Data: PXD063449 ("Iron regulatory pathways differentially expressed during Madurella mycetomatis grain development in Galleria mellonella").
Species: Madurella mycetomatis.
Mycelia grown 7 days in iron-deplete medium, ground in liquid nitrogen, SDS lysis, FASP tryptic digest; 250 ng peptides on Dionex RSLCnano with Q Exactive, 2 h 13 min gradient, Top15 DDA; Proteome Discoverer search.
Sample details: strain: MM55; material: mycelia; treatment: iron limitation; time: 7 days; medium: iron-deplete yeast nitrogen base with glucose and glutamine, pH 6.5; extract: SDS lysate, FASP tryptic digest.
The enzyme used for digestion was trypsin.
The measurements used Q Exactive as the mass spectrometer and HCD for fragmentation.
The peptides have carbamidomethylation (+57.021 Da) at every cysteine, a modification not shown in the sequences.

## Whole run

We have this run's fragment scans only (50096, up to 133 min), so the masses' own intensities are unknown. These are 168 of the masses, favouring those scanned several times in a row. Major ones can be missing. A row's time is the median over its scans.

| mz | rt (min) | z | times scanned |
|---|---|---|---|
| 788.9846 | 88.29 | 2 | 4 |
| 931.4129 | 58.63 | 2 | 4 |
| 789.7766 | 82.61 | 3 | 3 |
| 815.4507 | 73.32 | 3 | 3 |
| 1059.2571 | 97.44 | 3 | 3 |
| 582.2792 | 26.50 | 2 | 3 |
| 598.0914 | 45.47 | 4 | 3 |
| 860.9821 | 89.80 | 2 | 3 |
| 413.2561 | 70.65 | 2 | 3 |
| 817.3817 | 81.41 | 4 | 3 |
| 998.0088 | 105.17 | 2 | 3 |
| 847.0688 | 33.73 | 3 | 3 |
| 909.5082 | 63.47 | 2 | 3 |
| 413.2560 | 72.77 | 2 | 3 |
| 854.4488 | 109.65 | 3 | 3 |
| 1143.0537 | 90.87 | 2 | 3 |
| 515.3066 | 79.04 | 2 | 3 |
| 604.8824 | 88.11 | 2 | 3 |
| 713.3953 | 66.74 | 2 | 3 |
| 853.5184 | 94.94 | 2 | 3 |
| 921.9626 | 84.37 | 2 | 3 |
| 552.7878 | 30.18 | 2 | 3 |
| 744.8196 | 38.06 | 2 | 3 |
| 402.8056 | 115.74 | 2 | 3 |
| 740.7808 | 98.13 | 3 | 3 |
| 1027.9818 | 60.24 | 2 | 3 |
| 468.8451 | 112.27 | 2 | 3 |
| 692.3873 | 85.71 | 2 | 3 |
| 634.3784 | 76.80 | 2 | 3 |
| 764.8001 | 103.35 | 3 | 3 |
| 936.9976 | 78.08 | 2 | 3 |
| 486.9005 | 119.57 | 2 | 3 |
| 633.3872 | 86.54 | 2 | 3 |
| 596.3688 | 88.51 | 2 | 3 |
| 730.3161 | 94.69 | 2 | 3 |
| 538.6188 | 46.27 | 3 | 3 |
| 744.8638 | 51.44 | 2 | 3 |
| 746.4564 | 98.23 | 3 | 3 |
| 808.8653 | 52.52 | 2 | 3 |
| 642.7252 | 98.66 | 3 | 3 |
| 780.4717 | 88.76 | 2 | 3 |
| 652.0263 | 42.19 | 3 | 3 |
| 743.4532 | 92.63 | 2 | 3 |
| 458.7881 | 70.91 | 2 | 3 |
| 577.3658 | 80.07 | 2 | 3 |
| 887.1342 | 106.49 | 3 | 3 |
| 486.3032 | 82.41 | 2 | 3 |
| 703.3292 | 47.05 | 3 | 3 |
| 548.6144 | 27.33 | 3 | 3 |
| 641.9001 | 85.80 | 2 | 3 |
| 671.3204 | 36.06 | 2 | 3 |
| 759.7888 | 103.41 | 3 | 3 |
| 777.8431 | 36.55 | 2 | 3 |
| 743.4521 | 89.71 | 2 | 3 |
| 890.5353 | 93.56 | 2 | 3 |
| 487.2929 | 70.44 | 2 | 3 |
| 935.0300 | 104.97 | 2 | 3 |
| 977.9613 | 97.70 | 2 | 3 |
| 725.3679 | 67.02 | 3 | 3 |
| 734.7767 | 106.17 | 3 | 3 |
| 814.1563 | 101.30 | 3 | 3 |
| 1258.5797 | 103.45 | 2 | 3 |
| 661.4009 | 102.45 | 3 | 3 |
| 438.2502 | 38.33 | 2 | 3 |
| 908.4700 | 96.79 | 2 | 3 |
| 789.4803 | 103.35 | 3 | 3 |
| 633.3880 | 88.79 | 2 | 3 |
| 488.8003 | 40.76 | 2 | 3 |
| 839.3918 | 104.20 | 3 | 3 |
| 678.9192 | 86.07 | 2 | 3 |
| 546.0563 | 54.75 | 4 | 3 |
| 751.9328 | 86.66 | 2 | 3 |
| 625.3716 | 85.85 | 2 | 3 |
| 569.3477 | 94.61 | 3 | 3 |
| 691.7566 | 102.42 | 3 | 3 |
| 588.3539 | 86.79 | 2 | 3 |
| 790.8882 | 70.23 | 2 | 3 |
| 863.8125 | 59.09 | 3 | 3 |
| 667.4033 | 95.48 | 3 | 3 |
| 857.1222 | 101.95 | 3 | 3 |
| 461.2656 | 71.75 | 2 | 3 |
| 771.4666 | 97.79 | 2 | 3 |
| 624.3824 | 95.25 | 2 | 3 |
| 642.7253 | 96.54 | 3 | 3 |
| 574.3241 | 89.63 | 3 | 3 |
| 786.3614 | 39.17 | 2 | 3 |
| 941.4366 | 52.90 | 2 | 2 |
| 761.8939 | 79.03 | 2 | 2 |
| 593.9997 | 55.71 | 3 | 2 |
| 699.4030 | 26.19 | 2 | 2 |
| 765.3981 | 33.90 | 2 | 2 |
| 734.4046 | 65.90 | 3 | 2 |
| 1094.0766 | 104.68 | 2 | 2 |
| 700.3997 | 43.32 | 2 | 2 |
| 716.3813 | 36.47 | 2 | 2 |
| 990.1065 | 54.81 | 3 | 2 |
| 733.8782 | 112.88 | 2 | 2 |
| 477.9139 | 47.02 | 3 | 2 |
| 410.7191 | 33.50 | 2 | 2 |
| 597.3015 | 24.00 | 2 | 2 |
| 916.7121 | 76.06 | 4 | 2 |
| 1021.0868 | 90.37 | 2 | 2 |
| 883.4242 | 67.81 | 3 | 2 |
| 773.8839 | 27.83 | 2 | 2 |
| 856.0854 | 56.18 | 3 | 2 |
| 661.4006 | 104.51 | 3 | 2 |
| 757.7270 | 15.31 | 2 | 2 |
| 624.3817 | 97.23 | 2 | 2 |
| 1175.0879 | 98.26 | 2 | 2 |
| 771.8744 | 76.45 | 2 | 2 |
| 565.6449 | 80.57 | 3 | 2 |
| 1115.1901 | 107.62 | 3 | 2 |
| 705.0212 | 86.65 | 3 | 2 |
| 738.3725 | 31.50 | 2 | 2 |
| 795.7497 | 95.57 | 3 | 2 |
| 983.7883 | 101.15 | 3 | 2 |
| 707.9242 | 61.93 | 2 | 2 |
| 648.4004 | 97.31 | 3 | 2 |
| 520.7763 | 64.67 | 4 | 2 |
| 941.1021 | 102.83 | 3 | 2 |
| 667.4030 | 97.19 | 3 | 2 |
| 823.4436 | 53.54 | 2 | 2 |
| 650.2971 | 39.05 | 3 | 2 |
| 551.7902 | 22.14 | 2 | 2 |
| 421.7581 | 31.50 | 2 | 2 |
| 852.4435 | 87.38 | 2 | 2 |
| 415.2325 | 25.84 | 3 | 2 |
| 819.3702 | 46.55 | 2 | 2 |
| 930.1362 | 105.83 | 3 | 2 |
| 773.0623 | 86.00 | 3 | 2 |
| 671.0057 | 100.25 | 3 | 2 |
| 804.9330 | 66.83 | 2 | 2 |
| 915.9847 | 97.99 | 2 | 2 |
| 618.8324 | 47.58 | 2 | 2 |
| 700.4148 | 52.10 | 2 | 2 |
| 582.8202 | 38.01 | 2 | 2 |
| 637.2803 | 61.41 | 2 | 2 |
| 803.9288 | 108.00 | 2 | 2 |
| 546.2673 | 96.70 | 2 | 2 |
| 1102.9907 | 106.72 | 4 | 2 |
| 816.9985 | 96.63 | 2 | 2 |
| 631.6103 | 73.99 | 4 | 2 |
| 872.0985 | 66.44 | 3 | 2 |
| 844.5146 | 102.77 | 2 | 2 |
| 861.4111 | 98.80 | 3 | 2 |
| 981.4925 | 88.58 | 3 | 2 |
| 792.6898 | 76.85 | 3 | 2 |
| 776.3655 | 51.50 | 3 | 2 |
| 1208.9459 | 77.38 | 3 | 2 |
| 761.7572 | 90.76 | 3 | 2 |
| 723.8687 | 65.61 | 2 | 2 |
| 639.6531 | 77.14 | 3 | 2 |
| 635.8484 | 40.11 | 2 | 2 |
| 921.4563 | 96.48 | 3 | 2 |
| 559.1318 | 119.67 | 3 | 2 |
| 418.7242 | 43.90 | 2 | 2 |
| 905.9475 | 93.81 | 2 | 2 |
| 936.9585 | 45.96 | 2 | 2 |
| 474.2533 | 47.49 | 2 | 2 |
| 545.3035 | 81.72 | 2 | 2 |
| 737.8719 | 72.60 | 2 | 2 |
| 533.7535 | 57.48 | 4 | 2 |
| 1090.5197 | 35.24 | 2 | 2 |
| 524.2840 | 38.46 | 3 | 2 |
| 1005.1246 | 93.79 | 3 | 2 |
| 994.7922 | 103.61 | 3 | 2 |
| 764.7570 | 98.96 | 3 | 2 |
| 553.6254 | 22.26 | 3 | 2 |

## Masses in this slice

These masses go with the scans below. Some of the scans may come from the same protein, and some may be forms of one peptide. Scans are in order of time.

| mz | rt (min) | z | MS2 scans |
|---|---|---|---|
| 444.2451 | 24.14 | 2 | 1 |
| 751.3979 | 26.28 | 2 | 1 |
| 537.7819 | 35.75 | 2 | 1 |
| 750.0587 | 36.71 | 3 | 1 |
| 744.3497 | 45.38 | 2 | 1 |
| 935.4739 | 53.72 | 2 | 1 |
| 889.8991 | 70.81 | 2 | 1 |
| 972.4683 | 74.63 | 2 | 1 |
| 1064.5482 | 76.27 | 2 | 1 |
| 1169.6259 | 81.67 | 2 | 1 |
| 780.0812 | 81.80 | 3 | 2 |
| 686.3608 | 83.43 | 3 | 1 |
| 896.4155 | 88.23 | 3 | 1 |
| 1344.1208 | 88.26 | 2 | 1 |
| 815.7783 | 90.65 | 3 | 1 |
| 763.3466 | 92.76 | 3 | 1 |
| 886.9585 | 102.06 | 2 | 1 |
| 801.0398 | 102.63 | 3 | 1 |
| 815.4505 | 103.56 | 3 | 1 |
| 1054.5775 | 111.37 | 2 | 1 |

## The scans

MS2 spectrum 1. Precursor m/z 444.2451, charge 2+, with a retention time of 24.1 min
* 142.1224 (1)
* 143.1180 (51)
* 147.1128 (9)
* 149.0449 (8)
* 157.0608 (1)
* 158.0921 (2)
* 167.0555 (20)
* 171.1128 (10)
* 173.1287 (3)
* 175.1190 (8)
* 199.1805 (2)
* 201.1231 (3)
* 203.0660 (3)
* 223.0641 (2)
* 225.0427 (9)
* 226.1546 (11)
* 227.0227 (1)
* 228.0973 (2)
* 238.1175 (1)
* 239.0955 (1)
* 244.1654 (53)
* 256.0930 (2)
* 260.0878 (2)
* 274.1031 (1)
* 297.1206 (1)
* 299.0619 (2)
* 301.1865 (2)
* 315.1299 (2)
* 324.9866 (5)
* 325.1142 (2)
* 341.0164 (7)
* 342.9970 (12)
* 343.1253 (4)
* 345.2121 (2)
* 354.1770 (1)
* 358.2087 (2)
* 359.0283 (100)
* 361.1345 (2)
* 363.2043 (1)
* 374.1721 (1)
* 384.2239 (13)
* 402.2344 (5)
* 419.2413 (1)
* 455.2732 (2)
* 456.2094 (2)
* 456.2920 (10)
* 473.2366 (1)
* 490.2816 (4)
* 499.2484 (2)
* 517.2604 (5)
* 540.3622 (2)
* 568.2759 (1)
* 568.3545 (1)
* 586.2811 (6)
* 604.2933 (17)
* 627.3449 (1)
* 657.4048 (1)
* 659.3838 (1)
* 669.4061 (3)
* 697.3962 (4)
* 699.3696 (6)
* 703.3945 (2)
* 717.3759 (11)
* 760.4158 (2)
Peak labels: 147.1128 -> y1 +K | 244.1654 -> y2 +P | 345.2121 -> y3 +T | 402.2344 -> y4 +G | 517.2604 -> y5 +D | 604.2933 -> y6 +S | 717.3759 -> y7 +L | 171.1128 -> b2 +GI | 226.1546 -> y2-H2O | 384.2239 -> y4-H2O | 499.2484 -> y5-H2O | 586.2811 -> y6-H2O | 699.3696 -> y7-H2O | 143.1180 -> a2 | 173.1287 -> internal-LS-CO | 201.1231 -> internal-LS | 203.0660 -> internal-SD | 256.0930 -> internal-DGT-H2O | 260.0878 -> internal-SDG | 274.1031 -> internal-DGT | 361.1345 -> internal-SDGT
Proposed sequence: GILSDGTPK
ID confidence: near certain, 99%
Source protein: Valine--tRNA ligase, mitochondrial (MMYC01_200826, A0A175WFP5)

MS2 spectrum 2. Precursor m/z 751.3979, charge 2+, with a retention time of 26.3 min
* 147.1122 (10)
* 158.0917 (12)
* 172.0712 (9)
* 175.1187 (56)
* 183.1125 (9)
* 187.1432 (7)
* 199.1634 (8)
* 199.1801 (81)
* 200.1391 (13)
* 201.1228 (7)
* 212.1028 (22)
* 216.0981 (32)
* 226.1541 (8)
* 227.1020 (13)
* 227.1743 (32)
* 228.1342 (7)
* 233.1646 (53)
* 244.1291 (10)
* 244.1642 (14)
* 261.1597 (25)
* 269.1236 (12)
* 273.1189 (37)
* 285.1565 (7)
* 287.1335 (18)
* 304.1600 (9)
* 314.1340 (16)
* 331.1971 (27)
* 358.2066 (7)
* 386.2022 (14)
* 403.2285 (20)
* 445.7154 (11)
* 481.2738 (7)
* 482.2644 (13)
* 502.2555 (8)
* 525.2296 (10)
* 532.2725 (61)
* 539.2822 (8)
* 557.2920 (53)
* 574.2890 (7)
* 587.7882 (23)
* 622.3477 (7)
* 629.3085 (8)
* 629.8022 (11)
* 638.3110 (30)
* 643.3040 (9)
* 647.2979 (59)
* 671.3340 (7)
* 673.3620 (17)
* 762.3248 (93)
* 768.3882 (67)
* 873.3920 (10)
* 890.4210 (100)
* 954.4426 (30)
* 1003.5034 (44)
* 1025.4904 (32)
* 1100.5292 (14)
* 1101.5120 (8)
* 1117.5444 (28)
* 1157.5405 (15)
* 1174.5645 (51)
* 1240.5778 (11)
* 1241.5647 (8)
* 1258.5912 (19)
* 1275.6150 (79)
Peak labels: 175.1187 -> y1 +R | 304.1600 -> y2 +E | 403.2285 -> y3 +V | 532.2725 -> y4 +E | 647.2979 -> y5 +D | 762.3248 -> y6 +D | 890.4210 -> y7 +K | 445.7154 -> y7^2+ | 1003.5034 -> y8 +L | 502.2555 -> y8^2+ | 1117.5444 -> y9 +N | 1174.5645 -> y10 +G | 587.7882 -> y10^2+ | 1275.6150 -> y11 +T | 638.3110 -> y11^2+ | 227.1743 -> b2 +LL | 158.0917 -> y1-NH3 | 287.1335 -> y2-NH3 | 386.2022 -> y3-NH3 | 873.3920 -> y7-NH3 | 1100.5292 -> y9-NH3 | 1157.5405 -> y10-NH3 | 1258.5912 -> y11-NH3 | 629.3085 -> y11-H2O^2+ | 629.8022 -> y11-NH3^2+ | 481.2738 -> b5-H2O | 482.2644 -> b5-NH3 | 199.1801 -> a2 | 172.0712 -> internal-GN | 200.1391 -> internal-NL-CO | 228.1342 -> internal-NL | 244.1291 -> internal-KD | 273.1189 -> internal-TGN | 285.1565 -> internal-GNL
Proposed sequence: LLTGNLKDDEVER
ID confidence: near certain, 99%
Source protein: Valine--tRNA ligase, mitochondrial (MMYC01_200826, A0A175WFP5)
Likely interfering peptide: FLSQAGEPNPESPK (2+), giving 147.1122 -> y1 | 244.1642 -> y2 | 261.1597 -> b2 | 331.1971 -> y3 | 557.2920 -> y5 | 671.3340 -> y6 | 768.3882 -> y7 | 1025.4904 -> y10 | 1240.5778 -> y12

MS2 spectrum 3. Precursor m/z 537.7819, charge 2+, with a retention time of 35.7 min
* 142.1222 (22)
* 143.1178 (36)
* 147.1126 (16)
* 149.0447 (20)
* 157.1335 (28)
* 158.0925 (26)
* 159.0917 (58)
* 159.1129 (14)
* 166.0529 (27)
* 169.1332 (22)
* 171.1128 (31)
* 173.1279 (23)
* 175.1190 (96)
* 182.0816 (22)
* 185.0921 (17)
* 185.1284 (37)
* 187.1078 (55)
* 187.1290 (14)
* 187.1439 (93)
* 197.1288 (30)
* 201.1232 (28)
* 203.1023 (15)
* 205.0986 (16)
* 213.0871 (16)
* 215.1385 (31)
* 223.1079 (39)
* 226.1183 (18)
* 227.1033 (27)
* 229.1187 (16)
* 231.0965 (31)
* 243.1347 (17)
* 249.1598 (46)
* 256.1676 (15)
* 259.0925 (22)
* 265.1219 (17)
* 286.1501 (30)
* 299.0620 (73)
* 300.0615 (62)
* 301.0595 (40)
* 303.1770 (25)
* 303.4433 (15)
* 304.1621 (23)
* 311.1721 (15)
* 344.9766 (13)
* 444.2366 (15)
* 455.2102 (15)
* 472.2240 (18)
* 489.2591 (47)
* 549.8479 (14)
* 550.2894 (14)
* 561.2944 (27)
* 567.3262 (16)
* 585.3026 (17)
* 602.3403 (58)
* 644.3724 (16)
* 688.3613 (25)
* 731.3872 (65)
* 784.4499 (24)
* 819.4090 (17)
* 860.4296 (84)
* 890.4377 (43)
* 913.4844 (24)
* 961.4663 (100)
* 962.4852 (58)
Peak labels: 175.1190 -> y1 +R | 303.1770 -> y2 +Q | 489.2591 -> y3 +W | 602.3403 -> y4 +L | 731.3872 -> y5 +E | 860.4296 -> y6 +E | 961.4663 -> y7 +T | 215.1385 -> b2 +IT | 158.0925 -> y1-NH3 | 286.1501 -> y2-NH3 | 472.2240 -> y3-NH3 | 197.1288 -> b2-H2O | 455.2102 -> b4-H2O | 187.1439 -> a2 | 159.0917 -> immonium W
Proposed sequence: ITEELWQR
ID confidence: near certain, 99%
Source protein: Valine--tRNA ligase, mitochondrial (MMYC01_200826, A0A175WFP5)

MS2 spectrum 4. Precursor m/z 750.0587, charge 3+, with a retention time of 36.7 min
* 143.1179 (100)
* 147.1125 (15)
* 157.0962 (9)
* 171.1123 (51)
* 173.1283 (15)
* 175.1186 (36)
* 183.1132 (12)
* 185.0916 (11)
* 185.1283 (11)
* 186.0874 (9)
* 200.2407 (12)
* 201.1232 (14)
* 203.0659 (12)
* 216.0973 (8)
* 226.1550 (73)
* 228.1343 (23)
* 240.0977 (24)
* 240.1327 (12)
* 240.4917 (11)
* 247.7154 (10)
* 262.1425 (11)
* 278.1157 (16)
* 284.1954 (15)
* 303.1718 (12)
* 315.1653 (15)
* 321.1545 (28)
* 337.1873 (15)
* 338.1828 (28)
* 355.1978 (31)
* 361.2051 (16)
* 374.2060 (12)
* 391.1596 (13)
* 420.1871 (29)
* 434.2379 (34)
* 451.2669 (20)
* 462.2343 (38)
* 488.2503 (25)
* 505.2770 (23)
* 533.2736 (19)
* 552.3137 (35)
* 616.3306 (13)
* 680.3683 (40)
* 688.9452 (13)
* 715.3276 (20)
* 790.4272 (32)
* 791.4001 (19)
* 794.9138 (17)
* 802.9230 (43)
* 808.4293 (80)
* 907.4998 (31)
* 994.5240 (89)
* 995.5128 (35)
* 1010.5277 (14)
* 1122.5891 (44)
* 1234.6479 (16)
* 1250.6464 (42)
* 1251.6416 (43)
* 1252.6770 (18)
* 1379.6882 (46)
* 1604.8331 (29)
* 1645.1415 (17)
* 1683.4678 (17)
Peak labels: 175.1186 -> y1 +R | 338.1828 -> y2 +Y | 451.2669 -> y3 +L | 552.3137 -> y4 +T | 680.3683 -> y5 +Q | 808.4293 -> y6 +Q | 907.4998 -> y7 +V | 994.5240 -> y8 +S | 1122.5891 -> y9 +Q | 1250.6464 -> y10 +Q | 1379.6882 -> y11 +E | 1604.8331 -> y13 +PK | 802.9230 -> y13^2+ | 171.1123 -> b2 +GI | 284.1954 -> b3 +L | 321.1545 -> y2-NH3 | 434.2379 -> y3-NH3 | 790.4272 -> y6-H2O | 791.4001 -> y6-NH3 | 143.1179 -> a2 | 173.1283 -> internal-LS-CO | 183.1132 -> internal-LS-H2O | 201.1232 -> internal-LS | 203.0659 -> internal-SD | 216.0973 -> internal-QS | 226.1550 -> internal-PK | 228.1343 -> internal-VQ | 315.1653 -> internal-QSV | 337.1873 -> internal-PKE-H2O | 355.1978 -> internal-PKE | 1251.6416 -> y10 M+1
Proposed sequence: GILSDGTPKEQQSVQQTLYR
ID confidence: near certain, 99%
Source protein: Valine--tRNA ligase, mitochondrial (MMYC01_200826, A0A175WFP5)

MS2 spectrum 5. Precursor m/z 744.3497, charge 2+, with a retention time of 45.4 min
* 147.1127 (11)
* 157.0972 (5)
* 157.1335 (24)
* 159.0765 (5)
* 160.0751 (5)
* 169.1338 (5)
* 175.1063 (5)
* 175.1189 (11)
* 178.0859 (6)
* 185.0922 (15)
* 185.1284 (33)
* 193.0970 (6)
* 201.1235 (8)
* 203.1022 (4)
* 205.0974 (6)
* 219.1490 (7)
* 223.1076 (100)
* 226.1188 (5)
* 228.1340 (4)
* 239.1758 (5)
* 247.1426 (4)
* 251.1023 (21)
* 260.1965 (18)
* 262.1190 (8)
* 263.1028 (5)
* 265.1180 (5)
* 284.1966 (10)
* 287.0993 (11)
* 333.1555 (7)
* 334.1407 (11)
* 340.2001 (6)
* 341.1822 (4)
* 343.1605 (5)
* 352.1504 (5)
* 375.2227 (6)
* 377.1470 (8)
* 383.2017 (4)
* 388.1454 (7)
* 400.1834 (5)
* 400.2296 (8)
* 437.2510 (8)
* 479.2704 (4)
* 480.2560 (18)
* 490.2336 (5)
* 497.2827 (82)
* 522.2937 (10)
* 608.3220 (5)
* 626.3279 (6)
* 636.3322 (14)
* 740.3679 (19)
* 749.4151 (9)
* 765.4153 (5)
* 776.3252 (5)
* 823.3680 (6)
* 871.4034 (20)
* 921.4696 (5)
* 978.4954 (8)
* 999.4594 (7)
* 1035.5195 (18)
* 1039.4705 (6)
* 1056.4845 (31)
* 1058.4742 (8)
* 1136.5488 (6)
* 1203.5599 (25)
Peak labels: 147.1127 -> y1 +K | 260.1965 -> y2 +I | 375.2227 -> y3 +D | 522.2937 -> y4 +F | 636.3322 -> y5 +N | 749.4151 -> y6 +I | 921.4696 -> y8 +GD | 978.4954 -> y9 +G | 1035.5195 -> y10 +G | 1136.5488 -> y11 +T | 251.1023 -> b2 +SY | 352.1504 -> b3 +T | 334.1407 -> b3-H2O | 223.1076 -> a2 | 287.0993 -> internal-GGGD | 343.1605 -> internal-DIN | 377.1470 -> internal-NFD | 400.1834 -> internal-GDIN
Proposed sequence: SYTTGGGDINFDIK
ID confidence: very likely, 90%
Source protein: Valine--tRNA ligase, mitochondrial (MMYC01_200826, A0A175WFP5)

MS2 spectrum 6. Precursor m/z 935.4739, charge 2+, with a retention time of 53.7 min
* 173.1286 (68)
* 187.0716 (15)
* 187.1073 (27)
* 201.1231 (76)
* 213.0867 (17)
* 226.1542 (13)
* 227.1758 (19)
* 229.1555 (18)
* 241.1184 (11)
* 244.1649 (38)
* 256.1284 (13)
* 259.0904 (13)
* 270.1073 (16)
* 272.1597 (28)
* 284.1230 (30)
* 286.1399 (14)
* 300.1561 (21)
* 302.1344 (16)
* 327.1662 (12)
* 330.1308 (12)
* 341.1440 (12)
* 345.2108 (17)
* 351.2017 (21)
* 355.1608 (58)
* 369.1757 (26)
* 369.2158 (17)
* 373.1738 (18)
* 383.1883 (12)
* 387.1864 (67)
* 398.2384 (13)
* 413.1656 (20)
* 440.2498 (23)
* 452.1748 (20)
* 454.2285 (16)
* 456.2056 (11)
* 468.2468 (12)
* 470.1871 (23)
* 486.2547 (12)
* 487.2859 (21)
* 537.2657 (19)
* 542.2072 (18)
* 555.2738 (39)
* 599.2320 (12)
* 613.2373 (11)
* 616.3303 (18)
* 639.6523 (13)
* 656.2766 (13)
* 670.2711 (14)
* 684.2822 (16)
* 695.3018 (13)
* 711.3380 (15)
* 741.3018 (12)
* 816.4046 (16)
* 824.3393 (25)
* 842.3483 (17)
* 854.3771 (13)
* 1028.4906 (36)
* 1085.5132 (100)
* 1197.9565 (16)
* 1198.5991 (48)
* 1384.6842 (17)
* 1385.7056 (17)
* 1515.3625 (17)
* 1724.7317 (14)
Peak labels: 244.1649 -> y2 +PK | 345.2108 -> y3 +T | 487.2859 -> y5 +AA | 616.3303 -> y6 +E | 816.4046 -> y8 +AE | 1028.4906 -> y10 +PD | 1085.5132 -> y11 +G | 1198.5991 -> y12 +L | 1384.6842 -> y14 +SV | 201.1231 -> b2 +SI | 272.1597 -> b3 +A | 387.1864 -> b4 +D | 486.2547 -> b5 +V | 226.1542 -> y2-H2O | 398.2384 -> y4-H2O | 369.1757 -> b4-H2O | 468.2468 -> b5-H2O | 555.2738 -> b6-H2O | 173.1286 -> a2 | 187.0716 -> internal-AD | 187.1073 -> internal-VS | 213.0867 -> internal-PD | 259.0904 -> internal-EE | 270.1073 -> internal-GPD | 284.1230 -> internal-PDA | 286.1399 -> internal-ADV | 300.1561 -> internal-IAD | 302.1344 -> internal-DVS | 330.1308 -> internal-AEE | 341.1440 -> internal-GPDA | 373.1738 -> internal-ADVS | 383.1883 -> internal-LGPD | 413.1656 -> internal-PDAE | 542.2072 -> internal-PDAEE
Proposed sequence: SIADVSVLGPDAEEAATPK
ID confidence: near certain, 99%
Source protein: Valine--tRNA ligase, mitochondrial (MMYC01_200826, A0A175WFP5)

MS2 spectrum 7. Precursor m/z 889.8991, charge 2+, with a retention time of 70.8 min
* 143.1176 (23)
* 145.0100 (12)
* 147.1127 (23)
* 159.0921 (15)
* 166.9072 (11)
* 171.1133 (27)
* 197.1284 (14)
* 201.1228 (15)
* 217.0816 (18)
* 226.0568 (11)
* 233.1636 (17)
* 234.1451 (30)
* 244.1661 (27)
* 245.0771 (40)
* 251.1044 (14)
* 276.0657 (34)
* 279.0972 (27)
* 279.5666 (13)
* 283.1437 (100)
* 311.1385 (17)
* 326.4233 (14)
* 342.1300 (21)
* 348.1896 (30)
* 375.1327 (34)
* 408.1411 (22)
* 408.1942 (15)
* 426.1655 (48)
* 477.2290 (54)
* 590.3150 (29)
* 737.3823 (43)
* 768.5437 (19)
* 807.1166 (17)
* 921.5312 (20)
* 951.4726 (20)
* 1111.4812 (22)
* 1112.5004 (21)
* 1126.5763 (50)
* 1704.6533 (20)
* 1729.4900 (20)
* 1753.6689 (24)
Peak labels: 147.1127 -> y1 +K | 234.1451 -> y2 +S | 348.1896 -> y3 +N | 477.2290 -> y4 +E | 590.3150 -> y5 +I | 737.3823 -> y6 +F | 951.4726 -> y8 +DV | 311.1385 -> b2 +FY | 426.1655 -> b3 +D | 283.1437 -> a2 | 375.1327 -> internal-CDV | 408.1411 -> internal-YDE
Proposed sequence: FYDELCDVFIENSK
ID confidence: near certain, 99%
Source protein: Valine--tRNA ligase, mitochondrial (MMYC01_200826, A0A175WFP5)

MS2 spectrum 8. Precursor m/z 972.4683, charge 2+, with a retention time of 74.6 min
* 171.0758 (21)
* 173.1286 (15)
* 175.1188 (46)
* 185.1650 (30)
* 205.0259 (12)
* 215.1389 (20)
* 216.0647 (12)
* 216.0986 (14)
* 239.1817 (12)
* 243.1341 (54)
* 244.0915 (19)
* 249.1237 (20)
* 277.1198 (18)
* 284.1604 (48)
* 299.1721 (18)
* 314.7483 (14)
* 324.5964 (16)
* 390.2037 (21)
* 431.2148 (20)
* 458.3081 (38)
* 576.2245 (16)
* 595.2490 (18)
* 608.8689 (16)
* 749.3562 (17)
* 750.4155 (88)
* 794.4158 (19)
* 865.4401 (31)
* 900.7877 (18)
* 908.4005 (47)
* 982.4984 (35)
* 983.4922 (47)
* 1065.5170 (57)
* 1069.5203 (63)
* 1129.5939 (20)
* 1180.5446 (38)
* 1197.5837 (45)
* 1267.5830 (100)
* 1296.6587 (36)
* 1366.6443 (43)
Peak labels: 175.1188 -> y1 +R | 458.3081 -> y4 +LGL | 750.4155 -> y6 +YE | 865.4401 -> y7 +D | 1065.5170 -> y9 +AE | 1180.5446 -> y10 +D | 1267.5830 -> y11 +S | 1366.6443 -> y12 +V | 431.2148 -> b4 | 171.0758 -> b2-H2O | 284.1604 -> b3-H2O | 215.1389 -> internal-TL | 243.1341 -> internal-LE | 249.1237 -> internal-EF-CO | 277.1198 -> internal-EF | 390.2037 -> internal-LEF
Proposed sequence: STLEFVSDAEDYELGLR
ID confidence: near certain, 99%
Source protein: Valine--tRNA ligase, mitochondrial (MMYC01_200826, A0A175WFP5)

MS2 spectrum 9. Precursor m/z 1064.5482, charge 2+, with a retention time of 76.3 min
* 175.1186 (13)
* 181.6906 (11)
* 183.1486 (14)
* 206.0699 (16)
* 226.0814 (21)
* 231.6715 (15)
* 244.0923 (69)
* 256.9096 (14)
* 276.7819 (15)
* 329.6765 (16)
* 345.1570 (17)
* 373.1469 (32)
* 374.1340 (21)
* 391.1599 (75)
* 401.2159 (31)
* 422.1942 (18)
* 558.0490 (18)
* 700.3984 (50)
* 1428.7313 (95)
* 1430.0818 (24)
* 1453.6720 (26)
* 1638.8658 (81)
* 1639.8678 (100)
Peak labels: 175.1186 -> y1 +R | 401.2159 -> y3 +PE | 700.3984 -> y6 +LSV | 1428.7313 -> y13 | 1638.8658 -> y15 +PI | 244.0923 -> b2 +QD | 391.1599 -> b3 +F | 226.0814 -> b2-H2O | 373.1469 -> b3-H2O | 374.1340 -> b3-NH3 | 1639.8678 -> y15 M+1
Proposed sequence: QDFVPIPTLNTSDLSVPER
ID confidence: very likely, 90%
Source protein: Valine--tRNA ligase, mitochondrial (MMYC01_200826, A0A175WFP5)

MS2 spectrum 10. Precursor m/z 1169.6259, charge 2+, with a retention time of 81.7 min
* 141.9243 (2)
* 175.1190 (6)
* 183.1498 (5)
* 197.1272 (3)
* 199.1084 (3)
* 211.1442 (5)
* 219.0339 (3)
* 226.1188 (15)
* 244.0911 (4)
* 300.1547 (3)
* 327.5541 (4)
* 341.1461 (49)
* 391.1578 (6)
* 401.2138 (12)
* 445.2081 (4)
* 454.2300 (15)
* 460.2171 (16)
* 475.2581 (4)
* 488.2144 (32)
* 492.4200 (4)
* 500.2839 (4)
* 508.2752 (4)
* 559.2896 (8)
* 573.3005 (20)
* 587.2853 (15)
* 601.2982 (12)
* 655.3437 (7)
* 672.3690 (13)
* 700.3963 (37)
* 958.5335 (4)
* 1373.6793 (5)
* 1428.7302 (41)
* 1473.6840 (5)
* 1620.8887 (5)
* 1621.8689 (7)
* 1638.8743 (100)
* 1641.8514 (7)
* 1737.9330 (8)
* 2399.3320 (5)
Against scan 9, the neutral mass is about 210.16 Da heavier. The peaks in common include scan 9's y1, y3, y6, y13 and y15.
Peak labels: 175.1190 -> y1 +R | 401.2138 -> y3 +PE | 500.2839 -> y4 +V | 700.3963 -> y6 +LS | 1428.7302 -> y13 | 1638.8743 -> y15 +PI | 1737.9330 -> y16 +V | 211.1442 -> b2 +LP | 454.2300 -> b4 +QD | 601.2982 -> b5 +F | 183.1498 -> a2 | 573.3005 -> a5 | 197.1272 -> internal-VP | 199.1084 -> internal-PT | 226.1188 -> internal-PQ | 244.0911 -> internal-QD | 341.1461 -> internal-PQD | 488.2144 -> internal-PQDF | 587.2853 -> internal-PQDFV
Proposed sequence: LPQDFVPIPTLNTSDLSVPER
ID confidence: very likely, 90%
Source protein: Valine--tRNA ligase, mitochondrial (MMYC01_200826, A0A175WFP5)

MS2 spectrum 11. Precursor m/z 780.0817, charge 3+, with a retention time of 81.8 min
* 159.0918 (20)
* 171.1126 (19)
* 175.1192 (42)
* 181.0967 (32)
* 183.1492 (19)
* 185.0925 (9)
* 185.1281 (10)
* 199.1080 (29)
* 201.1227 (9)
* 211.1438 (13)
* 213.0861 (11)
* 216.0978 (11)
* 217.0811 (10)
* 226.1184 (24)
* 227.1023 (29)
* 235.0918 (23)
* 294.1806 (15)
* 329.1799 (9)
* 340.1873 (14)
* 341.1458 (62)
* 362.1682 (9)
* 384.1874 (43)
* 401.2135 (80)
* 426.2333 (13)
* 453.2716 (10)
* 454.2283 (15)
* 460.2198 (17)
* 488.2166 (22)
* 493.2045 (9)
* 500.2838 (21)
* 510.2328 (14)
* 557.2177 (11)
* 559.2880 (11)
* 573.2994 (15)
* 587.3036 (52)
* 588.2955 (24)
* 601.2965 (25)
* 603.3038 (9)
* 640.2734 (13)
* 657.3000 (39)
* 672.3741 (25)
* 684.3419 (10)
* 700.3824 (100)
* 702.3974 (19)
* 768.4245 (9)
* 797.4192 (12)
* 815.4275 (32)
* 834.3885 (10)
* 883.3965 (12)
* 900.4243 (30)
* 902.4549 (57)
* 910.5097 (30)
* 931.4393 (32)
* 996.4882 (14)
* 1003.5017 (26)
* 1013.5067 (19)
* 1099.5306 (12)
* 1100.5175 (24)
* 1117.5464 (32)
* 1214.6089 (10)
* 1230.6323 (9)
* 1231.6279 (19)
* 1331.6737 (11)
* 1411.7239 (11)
The same neutral mass as scan 10, at another charge and at about the same time. The peaks in common include that scan's b2, b4, b5, y1, y3 and y4.
Peak labels: 175.1192 -> y1 +R | 401.2135 -> y3 +PE | 500.2838 -> y4 +V | 815.4275 -> y7 +DLS | 902.4549 -> y8 +S | 1003.5017 -> y9 +T | 1117.5464 -> y10 +N | 1230.6323 -> y11 +L | 1331.6737 -> y12 +T | 211.1438 -> b2 +LP | 454.2283 -> b4 +QD | 601.2965 -> b5 +F | 797.4192 -> b7 +VP | 910.5097 -> b8 +I | 384.1874 -> y3-NH3 | 1099.5306 -> y10-H2O | 1100.5175 -> y10-NH3 | 183.1492 -> a2 | 426.2333 -> a4 | 573.2994 -> a5 | 171.1126 -> internal-PT-CO | 181.0967 -> internal-PT-H2O | 199.1080 -> internal-PT | 201.1227 -> internal-LS | 216.0978 -> internal-NT | 226.1184 -> internal-PQ | 227.1023 -> internal-PE | 329.1799 -> internal-TLN | 341.1458 -> internal-PQD | 362.1682 -> internal-DFV | 488.2166 -> internal-PQDF
Proposed sequence: LPQDFVPIPTLNTSDLSVPER
ID confidence: near certain, 99%
Source protein: Valine--tRNA ligase, mitochondrial (MMYC01_200826, A0A175WFP5)

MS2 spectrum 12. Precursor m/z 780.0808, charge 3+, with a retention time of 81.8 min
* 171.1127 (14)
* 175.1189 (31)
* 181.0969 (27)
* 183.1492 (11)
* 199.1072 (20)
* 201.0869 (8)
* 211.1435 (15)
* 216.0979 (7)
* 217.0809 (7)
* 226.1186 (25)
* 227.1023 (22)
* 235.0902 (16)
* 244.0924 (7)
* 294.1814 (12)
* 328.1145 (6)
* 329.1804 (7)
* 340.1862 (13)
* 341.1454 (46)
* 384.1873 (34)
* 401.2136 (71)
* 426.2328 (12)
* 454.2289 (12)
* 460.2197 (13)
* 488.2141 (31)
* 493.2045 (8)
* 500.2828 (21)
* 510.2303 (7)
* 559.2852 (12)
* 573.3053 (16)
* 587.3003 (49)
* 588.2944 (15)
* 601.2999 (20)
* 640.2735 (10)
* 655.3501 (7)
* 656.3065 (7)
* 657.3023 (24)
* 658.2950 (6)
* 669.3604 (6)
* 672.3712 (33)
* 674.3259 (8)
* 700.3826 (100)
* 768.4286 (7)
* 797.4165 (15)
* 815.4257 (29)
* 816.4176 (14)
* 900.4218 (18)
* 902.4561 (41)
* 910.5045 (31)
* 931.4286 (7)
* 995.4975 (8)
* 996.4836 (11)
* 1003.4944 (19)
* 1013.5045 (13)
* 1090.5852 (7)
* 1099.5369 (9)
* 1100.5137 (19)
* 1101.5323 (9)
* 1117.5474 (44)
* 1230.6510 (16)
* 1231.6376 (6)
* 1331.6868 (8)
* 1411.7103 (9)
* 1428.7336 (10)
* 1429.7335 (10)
Same precursor as scan 11 and at about the same time. Shared peaks include that scan's y1, y3, y4, y7, y8, y9, y10 and y12.
Peak labels: 175.1189 -> y1 +R | 401.2136 -> y3 +PE | 500.2828 -> y4 +V | 815.4257 -> y7 +DLS | 902.4561 -> y8 +S | 1003.4944 -> y9 +T | 1117.5474 -> y10 +N | 1331.6868 -> y12 +TL | 1428.7336 -> y13 +P | 211.1435 -> b2 +LP | 454.2289 -> b4 +QD | 601.2999 -> b5 +F | 797.4165 -> b7 +VP | 910.5045 -> b8 +I | 384.1873 -> y3-NH3 | 1099.5369 -> y10-H2O | 1100.5137 -> y10-NH3 | 1411.7103 -> y13-NH3 | 1090.5852 -> b10-H2O | 183.1492 -> a2 | 426.2328 -> a4 | 573.3053 -> a5 | 171.1127 -> internal-PT-CO | 181.0969 -> internal-PT-H2O | 199.1072 -> internal-PT | 216.0979 -> internal-NT | 226.1186 -> internal-PQ | 227.1023 -> internal-PE | 244.0924 -> internal-QD | 329.1804 -> internal-TLN | 341.1454 -> internal-PQD | 488.2141 -> internal-PQDF | 1429.7335 -> y13 M+1
Proposed sequence: LPQDFVPIPTLNTSDLSVPER
ID confidence: near certain, 99%
Source protein: Valine--tRNA ligase, mitochondrial (MMYC01_200826, A0A175WFP5)

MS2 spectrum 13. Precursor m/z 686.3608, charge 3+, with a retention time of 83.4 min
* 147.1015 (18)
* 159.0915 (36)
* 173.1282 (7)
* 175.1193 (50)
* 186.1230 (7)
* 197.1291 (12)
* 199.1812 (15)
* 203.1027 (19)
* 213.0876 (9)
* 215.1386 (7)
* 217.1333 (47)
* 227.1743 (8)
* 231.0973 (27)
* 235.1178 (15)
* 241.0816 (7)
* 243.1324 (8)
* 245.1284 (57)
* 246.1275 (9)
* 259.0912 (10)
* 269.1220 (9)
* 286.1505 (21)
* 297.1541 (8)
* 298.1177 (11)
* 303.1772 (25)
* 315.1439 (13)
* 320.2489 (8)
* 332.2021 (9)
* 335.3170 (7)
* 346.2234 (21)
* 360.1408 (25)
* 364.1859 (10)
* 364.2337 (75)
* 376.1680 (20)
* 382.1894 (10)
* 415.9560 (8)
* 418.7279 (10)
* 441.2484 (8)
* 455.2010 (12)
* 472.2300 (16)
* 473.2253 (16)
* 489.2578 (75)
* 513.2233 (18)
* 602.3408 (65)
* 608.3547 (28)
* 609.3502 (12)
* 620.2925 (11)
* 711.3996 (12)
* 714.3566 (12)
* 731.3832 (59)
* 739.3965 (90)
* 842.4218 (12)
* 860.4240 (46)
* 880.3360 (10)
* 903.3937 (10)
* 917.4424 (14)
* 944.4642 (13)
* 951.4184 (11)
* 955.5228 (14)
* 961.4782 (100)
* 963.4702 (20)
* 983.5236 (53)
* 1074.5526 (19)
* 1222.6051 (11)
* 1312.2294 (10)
Against scan 3, the neutral mass is about 982.51 Da heavier. Shared peaks include that scan's y1, y2, y3, y4, y5, y6 and y7.
Peak labels: 175.1193 -> y1 +R | 303.1772 -> y2 +Q | 489.2578 -> y3 +W | 245.1284 -> y3^2+ | 602.3408 -> y4 +L | 731.3832 -> y5 +E | 860.4240 -> y6 +E | 961.4782 -> y7 +T | 1074.5526 -> y8 +I | 227.1743 -> b2 +LL | 364.2337 -> b3 +H | 608.3547 -> b5 +PF | 739.3965 -> b6 +M | 418.7279 -> b7^2+ +P | 983.5236 -> b8 +F | 286.1505 -> y2-NH3 | 472.2300 -> y3-NH3 | 714.3566 -> y5-NH3 | 842.4218 -> y6-H2O | 346.2234 -> b3-H2O | 199.1812 -> a2 | 711.3996 -> a6 | 955.5228 -> a8 | 197.1291 -> internal-IT-H2O | 203.1027 -> internal-TE-CO | 213.0876 -> internal-TE-H2O | 215.1386 -> internal-IT | 231.0973 -> internal-TE | 235.1178 -> internal-HP | 241.0816 -> internal-EE-H2O | 243.1324 -> internal-EL | 259.0912 -> internal-EE | 315.1439 -> internal-WQ | 360.1408 -> internal-TEE | 376.1680 -> internal-PFM | 382.1894 -> internal-HPF | 473.2253 -> internal-PFMP | 620.2925 -> internal-PFMPF | 159.0915 -> immonium W
Proposed sequence: LLHPFMPFITEELWQR
ID confidence: near certain, 99%
Source protein: Valine--tRNA ligase, mitochondrial (MMYC01_200826, A0A175WFP5)

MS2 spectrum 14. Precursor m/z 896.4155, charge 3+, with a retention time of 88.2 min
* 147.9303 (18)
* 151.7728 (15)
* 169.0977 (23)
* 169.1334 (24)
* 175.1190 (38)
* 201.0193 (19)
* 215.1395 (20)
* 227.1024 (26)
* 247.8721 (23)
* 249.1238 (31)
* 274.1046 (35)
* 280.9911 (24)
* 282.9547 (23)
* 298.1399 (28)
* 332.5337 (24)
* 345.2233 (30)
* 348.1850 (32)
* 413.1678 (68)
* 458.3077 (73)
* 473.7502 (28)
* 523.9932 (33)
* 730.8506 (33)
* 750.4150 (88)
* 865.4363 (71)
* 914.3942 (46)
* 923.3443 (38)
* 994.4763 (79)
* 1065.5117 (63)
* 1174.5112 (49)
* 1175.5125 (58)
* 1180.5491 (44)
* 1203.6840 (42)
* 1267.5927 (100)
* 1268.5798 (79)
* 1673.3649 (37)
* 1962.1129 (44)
Compared with scan 8, this peptide measures about 743.30 Da heavier. Shared peaks include that scan's y1, y4, y6, y7, y9, y10 and y11. Moved by the same mass: that scan's b4 to 1174.5112 (b11 here).
Peak labels: 175.1190 -> y1 +R | 345.2233 -> y3 +GL | 458.3077 -> y4 +L | 750.4150 -> y6 +YE | 865.4363 -> y7 +D | 994.4763 -> y8 +E | 1065.5117 -> y9 +A | 1180.5491 -> y10 +D | 1267.5927 -> y11 +S | 169.0977 -> b2 +AP | 1174.5112 -> b11 | 914.3942 -> b9-H2O | 215.1395 -> internal-TL | 227.1024 -> internal-PE | 274.1046 -> internal-ADS | 298.1399 -> internal-PEA | 413.1678 -> internal-PEAD | 1175.5125 -> b11 M+1
Proposed sequence: APYPEADSTLEFVSDAEDYELGLR
ID confidence: very likely, 90%
Source protein: Valine--tRNA ligase, mitochondrial (MMYC01_200826, A0A175WFP5)

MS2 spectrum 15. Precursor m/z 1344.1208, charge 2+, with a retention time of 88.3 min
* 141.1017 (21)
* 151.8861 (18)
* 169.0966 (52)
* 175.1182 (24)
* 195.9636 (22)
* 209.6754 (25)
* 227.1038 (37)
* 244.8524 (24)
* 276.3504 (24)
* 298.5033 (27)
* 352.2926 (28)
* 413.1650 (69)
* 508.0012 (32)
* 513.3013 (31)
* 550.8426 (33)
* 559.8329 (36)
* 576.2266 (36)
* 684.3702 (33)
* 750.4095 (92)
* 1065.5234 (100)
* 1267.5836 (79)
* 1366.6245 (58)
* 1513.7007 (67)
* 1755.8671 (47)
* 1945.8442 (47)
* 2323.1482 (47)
The same neutral mass as scan 14, in a different charge state and at about the same time. The peaks in common include scan 14's b2, y1, y6, y9 and y11.
Peak labels: 175.1182 -> y1 +R | 750.4095 -> y6 | 1065.5234 -> y9 +AED | 1267.5836 -> y11 +SD | 1366.6245 -> y12 +V | 1513.7007 -> y13 +F | 1755.8671 -> y15 +LE | 169.0966 -> b2 +AP | 141.1017 -> a2 | 227.1038 -> internal-PE | 413.1650 -> internal-PEAD
Proposed sequence: APYPEADSTLEFVSDAEDYELGLR
ID confidence: very likely, 90%
Source protein: Valine--tRNA ligase, mitochondrial (MMYC01_200826, A0A175WFP5)

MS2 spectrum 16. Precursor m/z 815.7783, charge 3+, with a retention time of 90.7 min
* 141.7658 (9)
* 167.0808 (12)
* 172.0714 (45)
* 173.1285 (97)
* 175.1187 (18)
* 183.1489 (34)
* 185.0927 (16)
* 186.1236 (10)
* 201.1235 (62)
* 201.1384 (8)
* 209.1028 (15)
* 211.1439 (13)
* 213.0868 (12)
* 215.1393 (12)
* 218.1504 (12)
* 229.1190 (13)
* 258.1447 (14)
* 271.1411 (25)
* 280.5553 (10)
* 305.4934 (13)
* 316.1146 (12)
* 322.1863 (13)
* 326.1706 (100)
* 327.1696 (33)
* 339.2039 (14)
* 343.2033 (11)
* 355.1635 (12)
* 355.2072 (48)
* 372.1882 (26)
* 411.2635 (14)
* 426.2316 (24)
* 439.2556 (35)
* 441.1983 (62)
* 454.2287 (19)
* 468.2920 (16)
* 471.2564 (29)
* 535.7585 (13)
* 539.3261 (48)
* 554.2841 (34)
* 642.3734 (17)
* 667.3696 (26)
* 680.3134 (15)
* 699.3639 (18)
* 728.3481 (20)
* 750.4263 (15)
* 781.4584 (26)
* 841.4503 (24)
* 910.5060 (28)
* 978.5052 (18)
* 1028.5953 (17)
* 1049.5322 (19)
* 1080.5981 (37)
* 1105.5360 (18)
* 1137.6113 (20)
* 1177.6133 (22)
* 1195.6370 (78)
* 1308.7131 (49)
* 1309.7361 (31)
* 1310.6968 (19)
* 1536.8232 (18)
Peak labels: 218.1504 -> y2 +AK | 355.2072 -> y3 +H | 468.2920 -> y4 +L | 539.3261 -> y5 +A | 781.4584 -> y7 +LE | 910.5060 -> y8 +E | 1080.5981 -> y10 +GI | 1195.6370 -> y11 +N[Deamidated] | 1308.7131 -> y12 +I | 1536.8232 -> y14 +DI | 201.1235 -> b2 +SL | 258.1447 -> b3 +G | 372.1882 -> b4 +N | 471.2564 -> b5 +V | 699.3639 -> b7 +ID | 1137.6113 -> b11 | 326.1706 -> y6-NH3^2+ | 1177.6133 -> y11-H2O | 355.1635 -> b4-NH3 | 454.2287 -> b5-NH3 | 173.1285 -> a2 | 172.0714 -> internal-GN | 183.1489 -> internal-PL-CO | 185.0927 -> internal-DP-CO | 209.1028 -> internal-HA | 211.1439 -> internal-PL | 213.0868 -> internal-DP | 229.1190 -> internal-ID | 271.1411 -> internal-GNV | 322.1863 -> internal-ALH | 439.2556 -> internal-IDPL | 441.1983 -> internal-DPLD | 667.3696 -> internal-PLDIIN[Deamidated]
Proposed sequence: SLGNVIDPLDIIN[Deamidated]GIELEALHAK
ID confidence: near certain, 99%
Source protein: Valine--tRNA ligase, mitochondrial (MMYC01_200826, A0A175WFP5)

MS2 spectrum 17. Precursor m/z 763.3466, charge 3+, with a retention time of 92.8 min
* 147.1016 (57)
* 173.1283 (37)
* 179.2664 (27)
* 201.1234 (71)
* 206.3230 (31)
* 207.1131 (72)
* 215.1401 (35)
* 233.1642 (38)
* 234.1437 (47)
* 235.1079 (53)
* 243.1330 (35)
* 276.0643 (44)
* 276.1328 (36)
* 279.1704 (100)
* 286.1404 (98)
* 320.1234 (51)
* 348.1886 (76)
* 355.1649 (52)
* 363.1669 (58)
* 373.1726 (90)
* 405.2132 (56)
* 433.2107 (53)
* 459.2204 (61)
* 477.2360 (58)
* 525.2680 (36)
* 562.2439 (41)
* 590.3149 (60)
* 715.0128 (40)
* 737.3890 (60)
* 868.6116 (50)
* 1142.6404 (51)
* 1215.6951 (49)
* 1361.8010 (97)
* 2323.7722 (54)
Against scan 7, this peptide measures about 509.23 Da heavier. Recurring here: that scan's y2, y3, y4, y5 and y6.
Peak labels: 234.1437 -> y2 +SK | 348.1886 -> y3 +N | 477.2360 -> y4 +E | 590.3149 -> y5 +I | 737.3890 -> y6 +F | 235.1079 -> b2 +AY | 363.1669 -> b3 +Q | 459.2204 -> y4-H2O | 207.1131 -> a2
Proposed sequence: AYQFFYDELCDVFIENSK
ID confidence: very likely, 90%
Source protein: Valine--tRNA ligase, mitochondrial (MMYC01_200826, A0A175WFP5)

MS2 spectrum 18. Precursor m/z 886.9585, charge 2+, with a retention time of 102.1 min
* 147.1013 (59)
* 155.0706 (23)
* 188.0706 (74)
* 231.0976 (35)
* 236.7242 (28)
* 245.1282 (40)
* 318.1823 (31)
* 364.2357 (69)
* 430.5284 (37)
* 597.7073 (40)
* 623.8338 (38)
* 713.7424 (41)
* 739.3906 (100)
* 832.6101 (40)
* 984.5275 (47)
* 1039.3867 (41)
Relative to scan 13, this peptide measures about 284.16 Da lighter. The peaks in common include that scan's b3 and b6. Moved by the same mass: scan 13's y4 to 318.1823 (y2 here).
Peak labels: 318.1823 -> y2 +LW | 364.2357 -> b3 +LLH | 739.3906 -> b6 +PFM
Proposed sequence: LLHPFMPFITEELW
ID confidence: toss-up, 60%
Alternatives: something unlisted (toss-up, 40%)
Source protein: Valine--tRNA ligase, mitochondrial (MMYC01_200826, A0A175WFP5), if the peptide is right

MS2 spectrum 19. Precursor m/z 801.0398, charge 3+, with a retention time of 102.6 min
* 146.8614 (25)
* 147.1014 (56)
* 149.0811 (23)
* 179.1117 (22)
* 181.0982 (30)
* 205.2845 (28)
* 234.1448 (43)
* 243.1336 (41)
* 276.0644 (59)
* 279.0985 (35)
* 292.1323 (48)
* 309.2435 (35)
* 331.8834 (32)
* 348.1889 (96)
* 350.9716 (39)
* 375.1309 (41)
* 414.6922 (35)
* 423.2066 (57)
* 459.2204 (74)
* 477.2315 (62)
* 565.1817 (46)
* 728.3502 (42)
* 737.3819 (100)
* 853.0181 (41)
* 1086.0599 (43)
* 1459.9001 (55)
Relative to scan 17, the neutral mass is about 113.08 Da heavier. Shared peaks include that scan's y2, y4 and y6. Shifted by that mass: that scan's b2 to 348.1889 (b3 here).
Peak labels: 234.1448 -> y2 +SK | 477.2315 -> y4 +EN | 737.3819 -> y6 +FI | 348.1889 -> b3 +LAY | 459.2204 -> b4-NH3 | 375.1309 -> internal-CDV
Proposed sequence: LAYQFFYDELCDVFIENSK
ID confidence: toss-up, 60%
Alternatives: something unlisted (toss-up, 40%)
Source protein: Valine--tRNA ligase, mitochondrial (MMYC01_200826, A0A175WFP5), if the peptide is right

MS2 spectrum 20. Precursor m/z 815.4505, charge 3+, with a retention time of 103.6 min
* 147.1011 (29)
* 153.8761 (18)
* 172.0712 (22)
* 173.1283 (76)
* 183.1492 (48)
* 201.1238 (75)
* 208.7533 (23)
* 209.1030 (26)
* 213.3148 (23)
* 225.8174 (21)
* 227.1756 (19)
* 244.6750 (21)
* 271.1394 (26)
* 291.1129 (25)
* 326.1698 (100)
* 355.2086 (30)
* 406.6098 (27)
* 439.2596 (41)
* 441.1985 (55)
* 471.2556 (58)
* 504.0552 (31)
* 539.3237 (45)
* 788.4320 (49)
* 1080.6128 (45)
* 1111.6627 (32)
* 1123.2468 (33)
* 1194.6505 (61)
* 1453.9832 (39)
Relative to scan 16, this peptide measures about 0.98 Da lighter. Recurring here: scan 16's b2, b5, y3, y5 and y10. Shifted by that mass: that scan's y11 to 1194.6505.
Peak labels: 355.2086 -> y3 +HAK | 539.3237 -> y5 +AL | 1080.6128 -> y10 | 1194.6505 -> y11 +N | 201.1238 -> b2 +SL | 471.2556 -> b5 +GNV | 173.1283 -> a2 | 271.1394 -> internal-GNV | 326.1698 -> internal-IDP | 441.1985 -> internal-DPLD
Proposed sequence: SLGNVIDPLDIINGIELEALHAK
ID confidence: very likely, 90%
Source protein: Valine--tRNA ligase, mitochondrial (MMYC01_200826, A0A175WFP5)

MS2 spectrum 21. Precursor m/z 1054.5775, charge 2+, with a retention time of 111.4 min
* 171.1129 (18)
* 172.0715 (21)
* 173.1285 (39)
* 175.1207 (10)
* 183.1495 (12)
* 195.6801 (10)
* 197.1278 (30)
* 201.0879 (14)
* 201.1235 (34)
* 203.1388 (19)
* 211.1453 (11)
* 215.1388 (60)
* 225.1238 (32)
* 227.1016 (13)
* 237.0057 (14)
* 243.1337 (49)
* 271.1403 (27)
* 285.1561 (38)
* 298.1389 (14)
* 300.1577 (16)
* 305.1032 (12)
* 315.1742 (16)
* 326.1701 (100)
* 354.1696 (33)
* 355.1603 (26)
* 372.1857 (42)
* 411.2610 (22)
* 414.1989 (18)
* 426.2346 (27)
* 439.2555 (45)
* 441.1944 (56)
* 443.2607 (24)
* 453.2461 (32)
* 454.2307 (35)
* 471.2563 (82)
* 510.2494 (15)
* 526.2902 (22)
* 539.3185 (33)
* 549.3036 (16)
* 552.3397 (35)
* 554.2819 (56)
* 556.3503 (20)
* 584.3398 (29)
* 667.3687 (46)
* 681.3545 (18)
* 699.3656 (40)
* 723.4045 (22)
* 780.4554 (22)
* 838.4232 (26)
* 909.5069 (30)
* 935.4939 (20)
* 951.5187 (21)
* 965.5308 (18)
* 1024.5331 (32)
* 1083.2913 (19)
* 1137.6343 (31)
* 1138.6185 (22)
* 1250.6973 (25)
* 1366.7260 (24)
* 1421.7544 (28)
Compared with scan 20, this peptide measures about 336.19 Da lighter. The peaks in common include that scan's b2 and b5. Moved by the same mass: scan 20's y5 to 203.1388 (y2 here).
Peak labels: 203.1388 -> y2 +AL | 201.1235 -> b2 +SL | 372.1857 -> b4 +GN | 471.2563 -> b5 +V | 584.3398 -> b6 +I | 699.3656 -> b7 +D | 909.5069 -> b9 +PL | 1024.5331 -> b10 +D | 1250.6973 -> b12 +II | 1421.7544 -> b14 +NG | 355.1603 -> b4-NH3 | 453.2461 -> b5-H2O | 454.2307 -> b5-NH3 | 681.3545 -> b7-H2O | 173.1285 -> a2 | 443.2607 -> a5 | 271.1403 -> internal-GNV | 285.1561 -> internal-LGN | 300.1577 -> internal-GIE | 326.1701 -> internal-IDP | 414.1989 -> internal-NGIE | 439.2555 -> internal-IDPL | 441.1944 -> internal-DPLD | 552.3397 -> internal-PLDII
Proposed sequence: SLGNVIDPLDIINGIELEAL
ID confidence: near certain, 99%
Source protein: Valine--tRNA ligase, mitochondrial (MMYC01_200826, A0A175WFP5)

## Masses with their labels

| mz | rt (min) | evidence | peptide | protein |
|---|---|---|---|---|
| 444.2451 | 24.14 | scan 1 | GILSDGTPK | Valine--tRNA ligase, mitochondrial (A0A175WFP5) |
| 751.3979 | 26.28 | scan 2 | LLTGNLKDDEVER | Valine--tRNA ligase, mitochondrial (A0A175WFP5) |
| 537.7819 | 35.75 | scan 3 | ITEELWQR | Valine--tRNA ligase, mitochondrial (A0A175WFP5) |
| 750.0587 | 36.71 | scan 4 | GILSDGTPKEQQSVQQTLYR | Valine--tRNA ligase, mitochondrial (A0A175WFP5) |
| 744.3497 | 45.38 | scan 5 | SYTTGGGDINFDIK | Valine--tRNA ligase, mitochondrial (A0A175WFP5) |
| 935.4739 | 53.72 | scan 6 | SIADVSVLGPDAEEAATPK | Valine--tRNA ligase, mitochondrial (A0A175WFP5) |
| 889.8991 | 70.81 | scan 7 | FYDELCDVFIENSK | Valine--tRNA ligase, mitochondrial (A0A175WFP5) |
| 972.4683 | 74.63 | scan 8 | STLEFVSDAEDYELGLR | Valine--tRNA ligase, mitochondrial (A0A175WFP5) |
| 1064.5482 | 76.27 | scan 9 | QDFVPIPTLNTSDLSVPER | Valine--tRNA ligase, mitochondrial (A0A175WFP5) |
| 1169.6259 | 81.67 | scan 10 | LPQDFVPIPTLNTSDLSVPER | Valine--tRNA ligase, mitochondrial (A0A175WFP5) |
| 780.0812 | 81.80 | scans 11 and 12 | LPQDFVPIPTLNTSDLSVPER | Valine--tRNA ligase, mitochondrial (A0A175WFP5) |
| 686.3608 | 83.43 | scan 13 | LLHPFMPFITEELWQR | Valine--tRNA ligase, mitochondrial (A0A175WFP5) |
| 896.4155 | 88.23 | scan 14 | APYPEADSTLEFVSDAEDYELGLR | Valine--tRNA ligase, mitochondrial (A0A175WFP5) |
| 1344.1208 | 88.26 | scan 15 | APYPEADSTLEFVSDAEDYELGLR | Valine--tRNA ligase, mitochondrial (A0A175WFP5) |
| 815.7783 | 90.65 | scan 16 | SLGNVIDPLDIIN[Deamidated]GIELEALHAK | Valine--tRNA ligase, mitochondrial (A0A175WFP5) |
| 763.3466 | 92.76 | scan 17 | AYQFFYDELCDVFIENSK | Valine--tRNA ligase, mitochondrial (A0A175WFP5) |
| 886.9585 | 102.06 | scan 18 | LLHPFMPFITEELW (uncertain) | Valine--tRNA ligase, mitochondrial (A0A175WFP5), if the peptide is right |
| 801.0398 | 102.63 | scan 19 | LAYQFFYDELCDVFIENSK (uncertain) | Valine--tRNA ligase, mitochondrial (A0A175WFP5), if the peptide is right |
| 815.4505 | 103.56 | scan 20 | SLGNVIDPLDIINGIELEALHAK | Valine--tRNA ligase, mitochondrial (A0A175WFP5) |
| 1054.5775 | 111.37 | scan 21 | SLGNVIDPLDIINGIELEAL | Valine--tRNA ligase, mitochondrial (A0A175WFP5) |

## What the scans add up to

- Scans 1, 2, 3, 4, 5, 6, 7, 8, 9, 10, 11, 12, 13, 14, 15, 16, 17, 20 and 21: 15 peptides of Valine--tRNA ligase, mitochondrial (MMYC01_200826, A0A175WFP5). These scans cover residues 646-681, 708-721, 744-764, 793-830, 838-853, 868-891 and 941-959 of its 1054 residues. Scans 18 and 19 may belong here too.